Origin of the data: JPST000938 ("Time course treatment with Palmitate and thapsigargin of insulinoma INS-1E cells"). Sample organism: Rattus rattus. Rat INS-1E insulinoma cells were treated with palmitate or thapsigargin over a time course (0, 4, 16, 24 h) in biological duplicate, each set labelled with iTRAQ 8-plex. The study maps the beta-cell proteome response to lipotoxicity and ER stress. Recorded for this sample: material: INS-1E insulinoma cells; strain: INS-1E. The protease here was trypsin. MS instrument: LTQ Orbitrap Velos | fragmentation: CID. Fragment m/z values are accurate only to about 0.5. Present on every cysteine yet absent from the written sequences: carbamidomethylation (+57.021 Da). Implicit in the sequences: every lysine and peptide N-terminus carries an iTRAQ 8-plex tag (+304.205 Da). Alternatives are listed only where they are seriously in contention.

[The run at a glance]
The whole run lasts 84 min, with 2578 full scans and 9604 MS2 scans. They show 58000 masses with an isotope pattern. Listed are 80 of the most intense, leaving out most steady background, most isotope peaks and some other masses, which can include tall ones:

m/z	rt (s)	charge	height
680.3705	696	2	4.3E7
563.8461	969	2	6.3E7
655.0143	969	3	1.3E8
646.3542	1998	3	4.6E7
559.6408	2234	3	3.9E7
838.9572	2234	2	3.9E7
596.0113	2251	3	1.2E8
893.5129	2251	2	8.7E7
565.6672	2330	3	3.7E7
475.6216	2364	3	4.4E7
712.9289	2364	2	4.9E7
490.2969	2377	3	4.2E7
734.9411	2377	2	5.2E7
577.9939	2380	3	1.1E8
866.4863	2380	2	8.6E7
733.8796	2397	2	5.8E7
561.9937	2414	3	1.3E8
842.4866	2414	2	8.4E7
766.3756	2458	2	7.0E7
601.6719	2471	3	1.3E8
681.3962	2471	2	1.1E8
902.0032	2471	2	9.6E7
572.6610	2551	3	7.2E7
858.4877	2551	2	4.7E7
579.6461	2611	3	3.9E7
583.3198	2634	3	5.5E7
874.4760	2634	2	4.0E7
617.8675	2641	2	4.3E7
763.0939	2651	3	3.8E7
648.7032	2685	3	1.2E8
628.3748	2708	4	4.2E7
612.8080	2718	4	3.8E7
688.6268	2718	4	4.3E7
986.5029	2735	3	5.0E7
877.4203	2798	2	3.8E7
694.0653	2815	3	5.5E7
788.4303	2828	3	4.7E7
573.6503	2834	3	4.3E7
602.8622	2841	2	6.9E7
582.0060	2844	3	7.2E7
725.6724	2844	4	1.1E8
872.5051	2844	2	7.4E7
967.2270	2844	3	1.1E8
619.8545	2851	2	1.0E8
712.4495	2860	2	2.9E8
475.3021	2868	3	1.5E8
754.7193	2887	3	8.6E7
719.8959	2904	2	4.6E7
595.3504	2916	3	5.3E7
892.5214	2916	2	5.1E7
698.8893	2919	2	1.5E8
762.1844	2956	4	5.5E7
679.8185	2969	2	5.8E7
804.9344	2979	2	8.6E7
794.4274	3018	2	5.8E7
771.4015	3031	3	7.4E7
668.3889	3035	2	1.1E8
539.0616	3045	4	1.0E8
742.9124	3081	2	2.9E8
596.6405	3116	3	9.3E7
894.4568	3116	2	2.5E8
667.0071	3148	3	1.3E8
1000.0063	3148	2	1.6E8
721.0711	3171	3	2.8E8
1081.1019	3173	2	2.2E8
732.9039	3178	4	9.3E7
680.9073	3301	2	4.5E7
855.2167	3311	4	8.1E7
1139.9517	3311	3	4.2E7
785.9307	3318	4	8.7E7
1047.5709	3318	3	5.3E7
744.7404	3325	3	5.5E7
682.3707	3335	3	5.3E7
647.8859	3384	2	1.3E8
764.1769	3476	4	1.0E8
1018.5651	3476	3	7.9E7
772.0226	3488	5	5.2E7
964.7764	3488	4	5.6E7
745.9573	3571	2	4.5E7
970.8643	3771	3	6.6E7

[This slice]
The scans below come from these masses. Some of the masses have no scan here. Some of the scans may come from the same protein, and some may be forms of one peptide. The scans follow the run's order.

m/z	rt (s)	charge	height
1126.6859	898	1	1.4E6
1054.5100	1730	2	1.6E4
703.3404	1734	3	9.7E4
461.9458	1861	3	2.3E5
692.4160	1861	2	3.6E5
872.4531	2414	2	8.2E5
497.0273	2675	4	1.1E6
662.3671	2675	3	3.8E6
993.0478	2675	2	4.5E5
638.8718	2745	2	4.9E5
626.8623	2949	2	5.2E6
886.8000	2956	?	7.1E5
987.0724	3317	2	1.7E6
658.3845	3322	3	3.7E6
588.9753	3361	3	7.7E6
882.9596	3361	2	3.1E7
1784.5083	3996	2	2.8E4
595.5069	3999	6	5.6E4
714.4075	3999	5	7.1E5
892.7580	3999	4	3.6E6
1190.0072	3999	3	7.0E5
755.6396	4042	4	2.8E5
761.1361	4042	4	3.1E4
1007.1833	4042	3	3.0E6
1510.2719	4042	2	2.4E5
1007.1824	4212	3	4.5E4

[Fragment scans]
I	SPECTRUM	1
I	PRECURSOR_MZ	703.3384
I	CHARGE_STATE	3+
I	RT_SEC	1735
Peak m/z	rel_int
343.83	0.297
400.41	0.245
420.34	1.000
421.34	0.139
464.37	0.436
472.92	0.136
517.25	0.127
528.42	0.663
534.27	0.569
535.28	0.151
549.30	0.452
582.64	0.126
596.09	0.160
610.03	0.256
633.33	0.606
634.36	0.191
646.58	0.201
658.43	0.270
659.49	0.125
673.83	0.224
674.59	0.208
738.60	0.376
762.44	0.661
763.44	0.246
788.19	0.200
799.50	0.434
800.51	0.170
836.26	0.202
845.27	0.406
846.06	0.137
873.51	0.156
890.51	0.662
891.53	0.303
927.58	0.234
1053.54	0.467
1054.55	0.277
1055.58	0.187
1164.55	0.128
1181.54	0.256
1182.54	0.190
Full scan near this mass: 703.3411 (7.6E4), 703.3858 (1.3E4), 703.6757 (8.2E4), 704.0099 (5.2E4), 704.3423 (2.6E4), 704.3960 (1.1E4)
Annotation: y4 (534.27) | y5 +V (633.33) | y6 +E (762.44) | y7 +Q (890.51) | y8 +Y (1053.54) | y9 +Q (1181.54) | y13++ (845.27) | b1 +D (420.34) | b2 +E (549.30) | b3++ +H (343.83) | b4 +L (799.50) | b4++ (400.41) | b5 +Q (927.58) | b5++ (464.37) | b6++ +Q (528.42) | b7++ +Y (610.03) | b8++ +Q (673.83) | b9++ +E (738.60) | b10++ +V (788.19) | y4-NH3 (517.25) | y9-NH3 (1164.55) | y10-H2O++ (646.58) | a3 (658.43) | b1 13C (421.34) | y4 13C (535.28) | y5 13C (634.36) | y6 13C (763.44) | b4 13C (800.51) | y7 13C (891.53) | y8 13C (1054.55) | y9 13C (1182.54)
Assignment: DEHLQQYQEVCAQR
Reliability: 99%

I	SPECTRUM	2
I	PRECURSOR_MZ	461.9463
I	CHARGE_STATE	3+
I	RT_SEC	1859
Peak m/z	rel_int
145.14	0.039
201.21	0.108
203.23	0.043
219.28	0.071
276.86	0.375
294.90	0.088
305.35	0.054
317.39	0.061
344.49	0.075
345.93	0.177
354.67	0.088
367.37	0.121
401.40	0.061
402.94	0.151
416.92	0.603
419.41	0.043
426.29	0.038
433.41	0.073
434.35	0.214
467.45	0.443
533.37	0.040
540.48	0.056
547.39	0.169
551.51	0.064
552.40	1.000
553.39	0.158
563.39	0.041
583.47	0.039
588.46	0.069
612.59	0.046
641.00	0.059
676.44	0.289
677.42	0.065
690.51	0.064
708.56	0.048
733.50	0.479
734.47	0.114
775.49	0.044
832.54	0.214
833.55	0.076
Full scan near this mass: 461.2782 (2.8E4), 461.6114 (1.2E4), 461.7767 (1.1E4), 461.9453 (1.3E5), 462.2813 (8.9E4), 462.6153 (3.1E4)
Annotation: y2 +TK (552.40) | y2++ (276.86) | y4 +GV (708.56) | y4++ (354.67) | y5++ +E (419.41) | b1 +E (434.35) | b2 +I (547.39) | b3 +E (676.44) | b4 +G (733.50) | b4++ (367.37) | b5 +V (832.54) | b5++ (416.92) | b6++ +T (467.45) | y1-H2O (433.41) | y4-H2O (690.51) | y4-H2O++ (345.93) | y2 13C (553.39) | b3 13C (677.42) | b4 13C (734.47) | b5 13C (833.55)
Assignment: EIEGVTK
Reliability: 98%

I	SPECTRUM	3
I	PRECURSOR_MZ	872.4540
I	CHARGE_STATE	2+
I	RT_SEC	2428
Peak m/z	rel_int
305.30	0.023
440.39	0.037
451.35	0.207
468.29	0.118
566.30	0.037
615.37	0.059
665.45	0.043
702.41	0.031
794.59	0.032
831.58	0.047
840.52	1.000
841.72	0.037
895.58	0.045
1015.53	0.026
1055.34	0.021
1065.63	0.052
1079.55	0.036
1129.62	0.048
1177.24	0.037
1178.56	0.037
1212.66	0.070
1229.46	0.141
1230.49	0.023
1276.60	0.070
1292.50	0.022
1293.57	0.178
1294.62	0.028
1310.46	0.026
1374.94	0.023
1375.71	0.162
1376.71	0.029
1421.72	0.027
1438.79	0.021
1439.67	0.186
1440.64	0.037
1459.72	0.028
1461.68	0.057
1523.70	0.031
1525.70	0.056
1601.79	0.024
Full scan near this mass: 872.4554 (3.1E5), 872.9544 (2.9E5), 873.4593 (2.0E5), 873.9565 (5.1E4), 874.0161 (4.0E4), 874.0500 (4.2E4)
Annotation: y1 +K (451.35) | y2 +D (566.30) | y3 +V (665.45) | y4 +E (794.59) | y5 +T (895.58) | y7 +SM(+15.99) (1129.62) | b1 +Y (468.29) | b2 +F (615.37) | b3 +S (702.41) | b6 +M(+15.99)TE (1079.55) | b7 +V (1178.56) | b8 +D (1293.57) | a1 (440.39) | b8 13C (1294.62)
Assignment: YFSM(+15.99)TEVDK
Reliability: 99%

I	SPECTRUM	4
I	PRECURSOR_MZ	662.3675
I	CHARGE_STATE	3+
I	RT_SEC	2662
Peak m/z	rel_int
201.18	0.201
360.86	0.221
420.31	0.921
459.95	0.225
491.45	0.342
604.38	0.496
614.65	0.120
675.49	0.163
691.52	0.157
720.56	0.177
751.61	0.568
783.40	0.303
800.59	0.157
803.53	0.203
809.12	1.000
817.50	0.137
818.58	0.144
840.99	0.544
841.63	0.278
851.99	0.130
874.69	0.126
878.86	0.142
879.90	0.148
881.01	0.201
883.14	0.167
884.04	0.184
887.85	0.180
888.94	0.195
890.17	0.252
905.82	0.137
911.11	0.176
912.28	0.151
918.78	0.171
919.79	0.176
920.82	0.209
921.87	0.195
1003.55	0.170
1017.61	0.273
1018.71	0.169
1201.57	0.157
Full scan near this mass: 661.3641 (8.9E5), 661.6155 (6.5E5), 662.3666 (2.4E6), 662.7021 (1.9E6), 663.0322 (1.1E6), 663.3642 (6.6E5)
Annotation: y3 +LKR (720.56) | y3++ (360.86) | y9++ (691.52) | y11++ +AI (783.40) | b1 +D (420.31) | b2 +A (491.45) | b3 +I (604.38) | b4 +A (675.49) | b5 +Q (803.53) | b6 +A (874.69) | b7 +E (1003.55) | y4-H2O (817.50) | y4-NH3 (818.58)
Assignment: DAIAQAEM(+15.99)DLKR
Reliability: 99%

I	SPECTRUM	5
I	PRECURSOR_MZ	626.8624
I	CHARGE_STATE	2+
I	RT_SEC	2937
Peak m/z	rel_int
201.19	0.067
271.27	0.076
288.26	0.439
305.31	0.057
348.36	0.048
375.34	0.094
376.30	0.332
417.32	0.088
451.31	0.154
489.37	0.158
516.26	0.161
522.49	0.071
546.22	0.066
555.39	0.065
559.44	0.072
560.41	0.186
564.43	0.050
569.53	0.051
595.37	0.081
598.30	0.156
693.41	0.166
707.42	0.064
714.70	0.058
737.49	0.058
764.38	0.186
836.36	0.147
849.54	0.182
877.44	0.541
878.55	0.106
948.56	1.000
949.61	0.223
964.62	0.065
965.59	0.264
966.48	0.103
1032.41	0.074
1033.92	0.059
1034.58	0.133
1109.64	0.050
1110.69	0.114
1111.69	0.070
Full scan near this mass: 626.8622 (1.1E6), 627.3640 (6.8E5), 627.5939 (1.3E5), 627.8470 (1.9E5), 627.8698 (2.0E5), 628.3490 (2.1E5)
Annotation: y2 +LR (288.26) | y3 +E (417.32) | y4 +E (546.22) | y5 +F (693.41) | y6 +A (764.38) | y7 +L (877.44) | b1 +A (376.30) | b2 +L (489.37) | b3 +A (560.41) | b4 +F (707.42) | b6 +EE (965.59) | y2-NH3 (271.27) | a1 (348.36) | y7 13C (878.55) | b6 13C (966.48)
Assignment: ALAFEELR
Reliability: 99%

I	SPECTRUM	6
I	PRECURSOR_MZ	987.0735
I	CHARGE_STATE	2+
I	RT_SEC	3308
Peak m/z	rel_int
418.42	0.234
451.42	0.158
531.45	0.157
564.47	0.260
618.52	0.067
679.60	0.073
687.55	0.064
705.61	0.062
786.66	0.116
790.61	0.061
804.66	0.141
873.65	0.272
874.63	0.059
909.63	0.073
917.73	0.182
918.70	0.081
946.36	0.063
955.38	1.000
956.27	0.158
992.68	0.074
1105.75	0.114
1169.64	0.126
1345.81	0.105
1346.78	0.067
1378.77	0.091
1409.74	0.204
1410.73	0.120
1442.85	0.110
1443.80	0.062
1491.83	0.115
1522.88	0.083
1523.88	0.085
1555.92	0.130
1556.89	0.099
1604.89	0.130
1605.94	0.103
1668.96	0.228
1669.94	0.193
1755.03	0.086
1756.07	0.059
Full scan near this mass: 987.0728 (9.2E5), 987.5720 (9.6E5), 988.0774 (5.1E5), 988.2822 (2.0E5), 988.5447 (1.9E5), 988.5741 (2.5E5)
Annotation: y1 +K (451.42) | y2 +I (564.47) | y3 +D (679.60) | y5 +TE (909.63) | y7 +IM(+15.99) (1169.64) | y10 +SSV (1442.85) | y11 +I (1555.92) | b1 +I (418.42) | b2 +I (531.45) | b3 +S (618.52) | b4 +S (705.61) | b5 +V (804.66) | b6 +I (917.73) | b10 (1409.74) | b11 +I (1522.88) | y4-H2O (790.61) | b4-H2O (687.55) | b5-H2O (786.66) | b6 13C (918.70) | b10 13C (1410.73) | y10 13C (1443.80) | b11 13C (1523.88) | y11 13C (1556.89)
Assignment: IISSVIM(+15.99)TEDIK
Reliability: 99%

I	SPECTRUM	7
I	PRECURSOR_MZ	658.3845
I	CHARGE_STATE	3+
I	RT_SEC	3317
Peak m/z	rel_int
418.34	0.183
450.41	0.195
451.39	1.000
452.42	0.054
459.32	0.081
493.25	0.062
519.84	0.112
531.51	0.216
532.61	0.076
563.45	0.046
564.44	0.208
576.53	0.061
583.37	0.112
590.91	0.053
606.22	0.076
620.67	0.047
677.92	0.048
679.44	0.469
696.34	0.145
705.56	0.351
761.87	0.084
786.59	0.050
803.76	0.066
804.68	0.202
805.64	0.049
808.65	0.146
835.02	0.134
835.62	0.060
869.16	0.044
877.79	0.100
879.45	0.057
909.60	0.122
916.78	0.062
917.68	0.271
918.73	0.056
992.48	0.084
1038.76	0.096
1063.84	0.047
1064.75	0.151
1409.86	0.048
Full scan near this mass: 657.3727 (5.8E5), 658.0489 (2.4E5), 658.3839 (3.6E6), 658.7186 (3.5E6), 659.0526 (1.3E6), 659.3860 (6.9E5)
The same neutral mass as scan 6, at another charge and at about the same time. Recurring here: scan 6's b2, b5, b6, b10, y1, y2, y3 and y5.
Annotation: y1 +K (451.39) | y2 +I (564.44) | y3 +D (679.44) | y4 +E (808.65) | y5 +T (909.60) | b1 +I (418.34) | b2 +I (531.51) | b5 +SSV (804.68) | b6 +I (917.68) | b6++ (459.32) | b7 +M(+15.99) (1064.75) | b8++ +T (583.37) | b10 +ED (1409.86) | b11++ +I (761.87) | y6-H2O++ (519.84) | y7-H2O++ (576.53) | b5-H2O (786.59) | b6-H2O++ (450.41) | b4 or b10++ (705.56) | y1 13C (452.42) | b2 13C (532.61) | b5 13C (805.64) | b6 13C (918.73)
Assignment: IISSVIM(+15.99)TEDIK
Reliability: 99%

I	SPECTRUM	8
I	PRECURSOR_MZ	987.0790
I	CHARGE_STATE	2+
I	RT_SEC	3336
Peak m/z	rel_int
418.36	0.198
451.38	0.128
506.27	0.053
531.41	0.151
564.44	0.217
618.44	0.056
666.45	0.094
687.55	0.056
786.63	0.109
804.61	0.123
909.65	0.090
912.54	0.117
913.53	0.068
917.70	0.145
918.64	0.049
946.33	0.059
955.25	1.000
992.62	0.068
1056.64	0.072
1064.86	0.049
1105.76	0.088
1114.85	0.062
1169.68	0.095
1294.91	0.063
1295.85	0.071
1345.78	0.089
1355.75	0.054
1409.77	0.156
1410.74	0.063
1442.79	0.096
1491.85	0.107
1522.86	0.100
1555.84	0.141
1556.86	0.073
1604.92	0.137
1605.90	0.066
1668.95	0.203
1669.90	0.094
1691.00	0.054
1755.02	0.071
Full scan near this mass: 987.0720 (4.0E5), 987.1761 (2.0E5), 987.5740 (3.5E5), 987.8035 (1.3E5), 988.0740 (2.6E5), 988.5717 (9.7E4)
Same precursor as scan 6 and at about the same time. The peaks in common include that scan's b10, b11, y1, y2, y5, y7, y10 and y11.
Annotation: y1 +K (451.38) | y2 +I (564.44) | y5 +TED (909.65) | y6 +M(+15.99) (1056.64) | y7 +I (1169.68) | y9 +SV (1355.75) | y10 +S (1442.79) | y11 +I (1555.84) | b1 +I (418.36) | b2 +I (531.41) | b3 +S (618.44) | b5 +SV (804.61) | b6 +I (917.70) | b7 +M(+15.99) (1064.86) | b9 +TE (1294.91) | b10 +D (1409.77) | b11 +I (1522.86) | b4-H2O (687.55) | b5-H2O (786.63) | b6 13C (918.64) | b10 13C (1410.74) | y11 13C (1556.86)
Assignment: IISSVIM(+15.99)TEDIK
Reliability: 99%

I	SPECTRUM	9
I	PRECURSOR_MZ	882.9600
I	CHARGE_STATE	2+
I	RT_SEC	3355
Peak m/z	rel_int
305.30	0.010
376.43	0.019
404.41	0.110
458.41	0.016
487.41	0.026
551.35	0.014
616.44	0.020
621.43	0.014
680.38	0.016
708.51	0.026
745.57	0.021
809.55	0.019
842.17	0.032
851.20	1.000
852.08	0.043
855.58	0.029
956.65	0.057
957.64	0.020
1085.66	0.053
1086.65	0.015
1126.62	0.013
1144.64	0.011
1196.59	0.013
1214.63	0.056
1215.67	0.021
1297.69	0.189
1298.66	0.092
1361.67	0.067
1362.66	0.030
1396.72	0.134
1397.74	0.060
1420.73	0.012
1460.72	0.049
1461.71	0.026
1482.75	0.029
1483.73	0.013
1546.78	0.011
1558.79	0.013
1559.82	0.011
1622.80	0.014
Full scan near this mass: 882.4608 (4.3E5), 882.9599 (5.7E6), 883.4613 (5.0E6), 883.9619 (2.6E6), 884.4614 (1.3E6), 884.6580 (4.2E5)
Annotation: y4 (458.41) | y5 +Y (621.43) | y6 +S (708.51) | y7 +F (855.58) | y8 +T (956.65) | y9 +E (1085.66) | y10 +E (1214.63) | y11 +M(+15.99) (1361.67) | b1 +V (404.41) | b7 (1144.64) | b7-H2O (1126.62) | a1 (376.43) | y8 13C (957.64) | y9 13C (1086.65) | y10 13C (1215.67) | y11 13C (1362.66)
Assignment: VM(+15.99)EETFSYLLGR
Reliability: 99%

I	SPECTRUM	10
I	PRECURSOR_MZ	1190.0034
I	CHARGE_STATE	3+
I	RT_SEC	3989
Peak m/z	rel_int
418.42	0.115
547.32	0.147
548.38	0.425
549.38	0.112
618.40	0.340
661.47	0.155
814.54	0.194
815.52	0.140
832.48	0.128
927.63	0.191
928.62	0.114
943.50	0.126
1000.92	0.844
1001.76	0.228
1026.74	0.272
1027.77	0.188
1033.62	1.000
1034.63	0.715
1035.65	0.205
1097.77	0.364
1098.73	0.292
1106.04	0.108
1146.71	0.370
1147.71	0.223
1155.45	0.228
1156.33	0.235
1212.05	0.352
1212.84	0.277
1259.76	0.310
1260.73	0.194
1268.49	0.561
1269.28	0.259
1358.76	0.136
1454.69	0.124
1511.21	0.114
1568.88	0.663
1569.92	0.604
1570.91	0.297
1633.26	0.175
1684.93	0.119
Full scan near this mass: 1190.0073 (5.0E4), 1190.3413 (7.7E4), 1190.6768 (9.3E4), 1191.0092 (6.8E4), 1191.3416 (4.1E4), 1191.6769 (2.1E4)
Annotation: y2 +PK (548.38) | y3 +L (661.47) | y6 +PCD (1033.62) | y7 +L (1146.71) | y8 +L (1259.76) | y9 +V (1358.76) | y11 +PI (1568.88) | b1 +L (418.42) | b2 +E (547.32) | b3 +A (618.40) | b5 +PV (814.54) | b6 +L (927.63) | b7 +V (1026.74) | b8 +A (1097.77) | b15++ (943.50) | b16++ +D (1000.92) | b18++ +PI (1106.04) | b19++ +V (1155.45) | b20++ +L (1212.05) | b21++ +L (1268.49) | b24++ +PCD (1454.69) | b25++ or y25++ (1511.21) | y2 13C (549.38) | b6 13C (928.62) | b7 13C (1027.77) | y6 13C (1034.63) | b8 13C (1098.73) | y7 13C (1147.71) | y8 13C (1260.73) | y11 13C (1569.92)
Assignment: LEAPVLVAAPHSTFFDPIVLLPCDLPK
Reliability: 99%

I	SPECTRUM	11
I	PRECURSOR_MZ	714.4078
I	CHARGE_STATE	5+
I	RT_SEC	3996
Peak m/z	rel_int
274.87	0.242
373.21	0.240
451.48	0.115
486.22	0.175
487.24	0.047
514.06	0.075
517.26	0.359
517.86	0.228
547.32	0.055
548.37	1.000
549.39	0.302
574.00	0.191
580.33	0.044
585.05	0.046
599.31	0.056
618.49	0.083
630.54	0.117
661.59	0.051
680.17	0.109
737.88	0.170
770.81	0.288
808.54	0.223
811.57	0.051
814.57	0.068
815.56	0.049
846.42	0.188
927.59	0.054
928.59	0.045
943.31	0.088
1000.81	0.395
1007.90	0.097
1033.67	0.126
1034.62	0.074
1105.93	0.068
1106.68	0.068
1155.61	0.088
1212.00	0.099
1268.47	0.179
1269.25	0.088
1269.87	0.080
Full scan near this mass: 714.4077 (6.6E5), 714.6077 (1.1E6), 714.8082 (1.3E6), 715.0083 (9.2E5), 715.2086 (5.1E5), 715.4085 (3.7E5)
The same neutral mass as scan 10, in a different charge state and at about the same time. Recurring here: that scan's b16++, b18++, b19++, b20++, b21++, y2, y3 and y6.
Annotation: y1 +K (451.48) | y2 +P (548.37) | y2++ (274.87) | y3 +L (661.59) | y6 +PCD (1033.67) | y6++ (517.26) | y7++ +L (574.00) | y8++ +L (630.54) | y9++ +V (680.17) | b2 +LE (547.32) | b3 +A (618.49) | b5 +PV (814.57) | b6 +L (927.59) | b7++ +V (514.06) | b9++ +AA (585.05) | b15++ (943.31) | b16++ +D (1000.81) | b18++ +PI (1105.93) | b19++ +V (1155.61) | b20++ +L (1212.00) | b21++ +L (1268.47) | y2 13C (549.39) | y6 13C (1034.62)
Assignment: LEAPVLVAAPHSTFFDPIVLLPCDLPK
Reliability: 99%

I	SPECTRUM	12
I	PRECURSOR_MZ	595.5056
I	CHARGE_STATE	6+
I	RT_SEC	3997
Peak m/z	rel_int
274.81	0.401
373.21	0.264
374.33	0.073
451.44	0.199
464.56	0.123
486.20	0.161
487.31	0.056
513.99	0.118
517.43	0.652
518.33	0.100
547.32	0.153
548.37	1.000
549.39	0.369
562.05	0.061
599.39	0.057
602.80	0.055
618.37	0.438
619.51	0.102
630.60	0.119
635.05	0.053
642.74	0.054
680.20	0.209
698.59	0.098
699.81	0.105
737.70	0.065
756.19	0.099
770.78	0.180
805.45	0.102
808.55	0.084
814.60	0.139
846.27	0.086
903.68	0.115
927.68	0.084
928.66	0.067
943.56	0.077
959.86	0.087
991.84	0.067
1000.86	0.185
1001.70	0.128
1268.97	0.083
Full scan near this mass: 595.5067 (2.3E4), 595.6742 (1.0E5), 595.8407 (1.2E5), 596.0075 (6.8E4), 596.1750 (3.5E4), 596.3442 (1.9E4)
Same neutral mass as scan 10, in a different charge state and at about the same time. Shared peaks include that scan's b2, b3, b5, b6, b16++ and y2.
Annotation: y1 +K (451.44) | y2 +P (548.37) | y2++ (274.81) | y6++ (517.43) | y8++ +LL (630.60) | y9++ +V (680.20) | b2 +LE (547.32) | b3 +A (618.37) | b5 +PV (814.60) | b6 +L (927.68) | b7++ +V (513.99) | b16++ (1000.86) | y2 13C (549.39) | b3 13C (619.51)
Assignment: LEAPVLVAAPHSTFFDPIVLLPCDLPK
Reliability: 90%

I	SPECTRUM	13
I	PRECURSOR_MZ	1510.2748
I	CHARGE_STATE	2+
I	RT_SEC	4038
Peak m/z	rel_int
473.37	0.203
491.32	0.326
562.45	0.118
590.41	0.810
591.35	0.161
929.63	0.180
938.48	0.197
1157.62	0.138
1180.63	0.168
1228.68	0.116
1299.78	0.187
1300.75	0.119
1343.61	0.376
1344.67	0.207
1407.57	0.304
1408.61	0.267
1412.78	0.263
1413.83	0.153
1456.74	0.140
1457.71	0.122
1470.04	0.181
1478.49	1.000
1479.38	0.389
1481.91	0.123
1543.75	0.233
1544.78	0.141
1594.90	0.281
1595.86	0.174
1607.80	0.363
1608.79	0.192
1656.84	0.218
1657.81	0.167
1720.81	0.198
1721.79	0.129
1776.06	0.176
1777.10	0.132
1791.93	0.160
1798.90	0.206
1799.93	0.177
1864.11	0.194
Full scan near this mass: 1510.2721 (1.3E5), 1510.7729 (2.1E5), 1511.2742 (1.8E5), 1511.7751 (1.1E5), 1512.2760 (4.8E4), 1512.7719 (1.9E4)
Annotation: y12 (1407.57) | y14 +SI (1607.80) | y15 +L (1720.81) | y16 +A (1791.93) | b2 +SV (491.32) | b3 +V (590.41) | b8 (929.63) | b10 +VE (1157.62) | b11 +A (1228.68) | b12 +A (1299.78) | b13 +L (1412.78) | b16 +SIY (1776.06) | b2-H2O (473.37) | b14-H2O (1481.91) | b15-H2O (1594.90) | a3 (562.45) | b3 13C (591.35) | b12 13C (1300.75) | y12 13C (1408.61) | b13 13C (1413.83) | b15-H2O 13C (1595.86) | y14 13C (1608.79) | y15 13C (1721.79) | b16 13C (1777.10)
Assignment: SVVPGGGAVEAALSIYLENYATSM(+15.99)GSR
Reliability: 90%

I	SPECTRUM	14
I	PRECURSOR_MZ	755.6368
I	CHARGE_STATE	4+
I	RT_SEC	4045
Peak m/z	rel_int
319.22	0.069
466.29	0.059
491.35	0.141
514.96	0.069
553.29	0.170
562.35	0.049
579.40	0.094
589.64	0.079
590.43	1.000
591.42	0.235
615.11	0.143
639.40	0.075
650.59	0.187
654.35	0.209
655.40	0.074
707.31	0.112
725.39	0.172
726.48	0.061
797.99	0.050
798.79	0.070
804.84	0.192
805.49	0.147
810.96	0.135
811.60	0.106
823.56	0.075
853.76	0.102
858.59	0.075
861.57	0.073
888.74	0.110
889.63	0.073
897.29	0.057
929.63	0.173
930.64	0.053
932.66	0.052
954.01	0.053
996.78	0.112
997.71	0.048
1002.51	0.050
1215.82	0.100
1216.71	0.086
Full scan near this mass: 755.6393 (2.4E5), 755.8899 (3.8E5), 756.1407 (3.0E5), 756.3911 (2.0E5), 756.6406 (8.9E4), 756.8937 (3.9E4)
Same neutral mass as scan 13, at another charge and at about the same time. The peaks in common include scan 13's b2, b3 and b8.
Annotation: y3 +GSR (319.22) | y4 +M(+15.99) (466.29) | y5 +S (553.29) | y6 +T (654.35) | y7 +A (725.39) | y9 +NY (1002.51) | y14++ (804.84) | y18++ (996.78) | y24++ (1215.82) | b2 +SV (491.35) | b3 +V (590.43) | b7 (858.59) | b8 +A (929.63) | b10++ +VE (579.40) | b11++ +A (615.11) | b12++ +A (650.59) | b16++ (888.74) | b15-H2O++ (797.99) | a3 (562.35) | b13++ or y7-H2O (707.31) | b3 13C (591.42) | y6 13C (655.40) | b8 13C (930.64)
Assignment: SVVPGGGAVEAALSIYLENYATSM(+15.99)GSR
Reliability: 99%

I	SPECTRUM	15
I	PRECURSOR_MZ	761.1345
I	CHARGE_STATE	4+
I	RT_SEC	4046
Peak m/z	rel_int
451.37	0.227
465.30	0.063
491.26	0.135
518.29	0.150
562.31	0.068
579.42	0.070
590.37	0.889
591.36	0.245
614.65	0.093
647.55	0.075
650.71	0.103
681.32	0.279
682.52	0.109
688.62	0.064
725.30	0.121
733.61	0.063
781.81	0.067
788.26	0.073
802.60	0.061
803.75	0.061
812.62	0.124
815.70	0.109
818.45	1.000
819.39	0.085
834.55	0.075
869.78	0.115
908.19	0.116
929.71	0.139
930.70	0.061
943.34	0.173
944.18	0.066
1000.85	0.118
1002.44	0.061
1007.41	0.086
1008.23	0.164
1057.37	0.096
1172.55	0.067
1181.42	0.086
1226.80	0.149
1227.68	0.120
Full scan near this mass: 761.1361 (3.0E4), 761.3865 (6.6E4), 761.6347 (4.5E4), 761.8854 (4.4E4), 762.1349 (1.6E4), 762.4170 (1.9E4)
Annotation: y7 (725.30) | y9 +NY (1002.44) | y14++ (815.70) | y17++ +AAL (943.34) | y18++ +E (1007.41) | y19++ +V (1057.37) | y24++ (1226.80) | b2 +SV (491.26) | b3 +V (590.37) | b8 (929.71) | b8++ (465.30) | a3 (562.31) | b3 13C (591.36) | b8 13C (930.70)
Assignment: SVVPGGGAVEAALSIYLENYATSM(+15.99)GSR, carrying a sodium ion in place of a proton (+21.982 Da) at an undetermined site
Reliability: 40%

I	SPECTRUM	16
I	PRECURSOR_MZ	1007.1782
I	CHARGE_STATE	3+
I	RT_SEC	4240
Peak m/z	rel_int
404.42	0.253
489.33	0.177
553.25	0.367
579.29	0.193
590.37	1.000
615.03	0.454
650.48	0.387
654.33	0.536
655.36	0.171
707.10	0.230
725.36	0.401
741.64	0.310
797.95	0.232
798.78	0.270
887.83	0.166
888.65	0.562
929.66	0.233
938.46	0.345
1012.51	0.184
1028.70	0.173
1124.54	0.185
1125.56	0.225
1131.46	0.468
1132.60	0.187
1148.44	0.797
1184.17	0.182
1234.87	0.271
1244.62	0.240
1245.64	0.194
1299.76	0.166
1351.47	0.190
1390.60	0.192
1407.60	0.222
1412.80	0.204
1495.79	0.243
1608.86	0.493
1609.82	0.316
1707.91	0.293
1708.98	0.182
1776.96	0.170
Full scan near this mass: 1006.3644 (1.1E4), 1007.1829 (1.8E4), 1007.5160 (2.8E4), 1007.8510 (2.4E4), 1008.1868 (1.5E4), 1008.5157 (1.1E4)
The same neutral mass as scan 14, at another charge, but 3 min later. Recurring here: that scan's b3, b8, b11++, b12++, b16++, y5, y6 and y7.
Annotation: y5 (553.25) | y6 +T (654.33) | y7 +A (725.36) | y10 +ENY (1131.46) | y11 +L (1244.62) | y12 +Y (1407.60) | b3 +SVV (590.37) | b8 (929.66) | b9 +V (1028.70) | b11++ +EA (615.03) | b12 +A (1299.76) | b12++ (650.48) | b13 +L (1412.80) | b13++ (707.10) | b16++ +SIY (888.65) | b20++ (1148.44) | b24++ (1351.47) | y12-NH3 (1390.60) | b14-H2O++ (741.64) | b15-H2O++ (797.95) | y6 13C (655.36) | y10 13C (1132.60) | y11 13C (1245.64)
Assignment: SVVPGGGAVEAALSIYLENYATSM(+15.99)GSR
Reliability: 90%

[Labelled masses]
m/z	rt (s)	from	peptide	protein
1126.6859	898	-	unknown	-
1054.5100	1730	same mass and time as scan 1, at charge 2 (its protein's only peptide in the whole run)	DEHLQQYQEVCAQR	Fkbp15 (rests on one peptide)
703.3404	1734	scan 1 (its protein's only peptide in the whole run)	DEHLQQYQEVCAQR	Fkbp15 (rests on one peptide)
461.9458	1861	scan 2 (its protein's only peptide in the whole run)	EIEGVTK	Exoc4 (rests on one peptide)
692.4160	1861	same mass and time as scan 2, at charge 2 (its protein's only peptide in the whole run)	EIEGVTK	Exoc4 (rests on one peptide)
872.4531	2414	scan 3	YFSM(+15.99)TEVDK	Arg1
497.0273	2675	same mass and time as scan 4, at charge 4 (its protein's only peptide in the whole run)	DAIAQAEM(+15.99)DLKR	Mcu (rests on one peptide)
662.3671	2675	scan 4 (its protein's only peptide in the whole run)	DAIAQAEM(+15.99)DLKR	Mcu (rests on one peptide)
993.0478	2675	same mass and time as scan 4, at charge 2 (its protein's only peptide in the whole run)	DAIAQAEM(+15.99)DLKR	Mcu (rests on one peptide)
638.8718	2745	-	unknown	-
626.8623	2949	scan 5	ALAFEELR	Eif4g1
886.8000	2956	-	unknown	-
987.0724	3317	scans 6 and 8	IISSVIM(+15.99)TEDIK	Eif4g1
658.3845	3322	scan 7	IISSVIM(+15.99)TEDIK	Eif4g1
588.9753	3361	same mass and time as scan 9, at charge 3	VM(+15.99)EETFSYLLGR	Arg1
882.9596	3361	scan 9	VM(+15.99)EETFSYLLGR	Arg1
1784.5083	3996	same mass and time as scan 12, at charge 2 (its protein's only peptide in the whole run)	LEAPVLVAAPHSTFFDPIVLLPCDLPK	Lpcat4 (rests on one peptide)
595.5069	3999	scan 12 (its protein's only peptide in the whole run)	LEAPVLVAAPHSTFFDPIVLLPCDLPK	Lpcat4 (rests on one peptide)
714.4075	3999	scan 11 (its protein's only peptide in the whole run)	LEAPVLVAAPHSTFFDPIVLLPCDLPK	Lpcat4 (rests on one peptide)
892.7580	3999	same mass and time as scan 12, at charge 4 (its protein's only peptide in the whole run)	LEAPVLVAAPHSTFFDPIVLLPCDLPK	Lpcat4 (rests on one peptide)
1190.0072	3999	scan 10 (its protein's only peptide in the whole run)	LEAPVLVAAPHSTFFDPIVLLPCDLPK	Lpcat4 (rests on one peptide)
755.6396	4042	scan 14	SVVPGGGAVEAALSIYLENYATSM(+15.99)GSR	Tcp1
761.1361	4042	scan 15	SVVPGGGAVEAALSIYLENYATSM(+15.99)GSR, carrying a sodium ion in place of a proton (+21.982 Da) at an undetermined site (only a guess)	Tcp1, if the peptide is right
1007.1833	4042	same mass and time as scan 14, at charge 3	SVVPGGGAVEAALSIYLENYATSM(+15.99)GSR	Tcp1
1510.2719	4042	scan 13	SVVPGGGAVEAALSIYLENYATSM(+15.99)GSR	Tcp1
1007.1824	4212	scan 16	SVVPGGGAVEAALSIYLENYATSM(+15.99)GSR	Tcp1

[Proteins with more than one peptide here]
- Scans 3 and 9: 2 peptides of Arginase-1 (Arg1, P07824, Rattus norvegicus). These scans cover residues 197-205 and 211-222 of its 323 residues.
- Scans 5, 6, 7 and 8: 2 peptides of Eukaryotic translation initiation factor 4 gamma 1 (Eif4g1, D3ZU13, Rattus norvegicus). These scans cover residues 718-729 and 1436-1443 of its 1599 residues.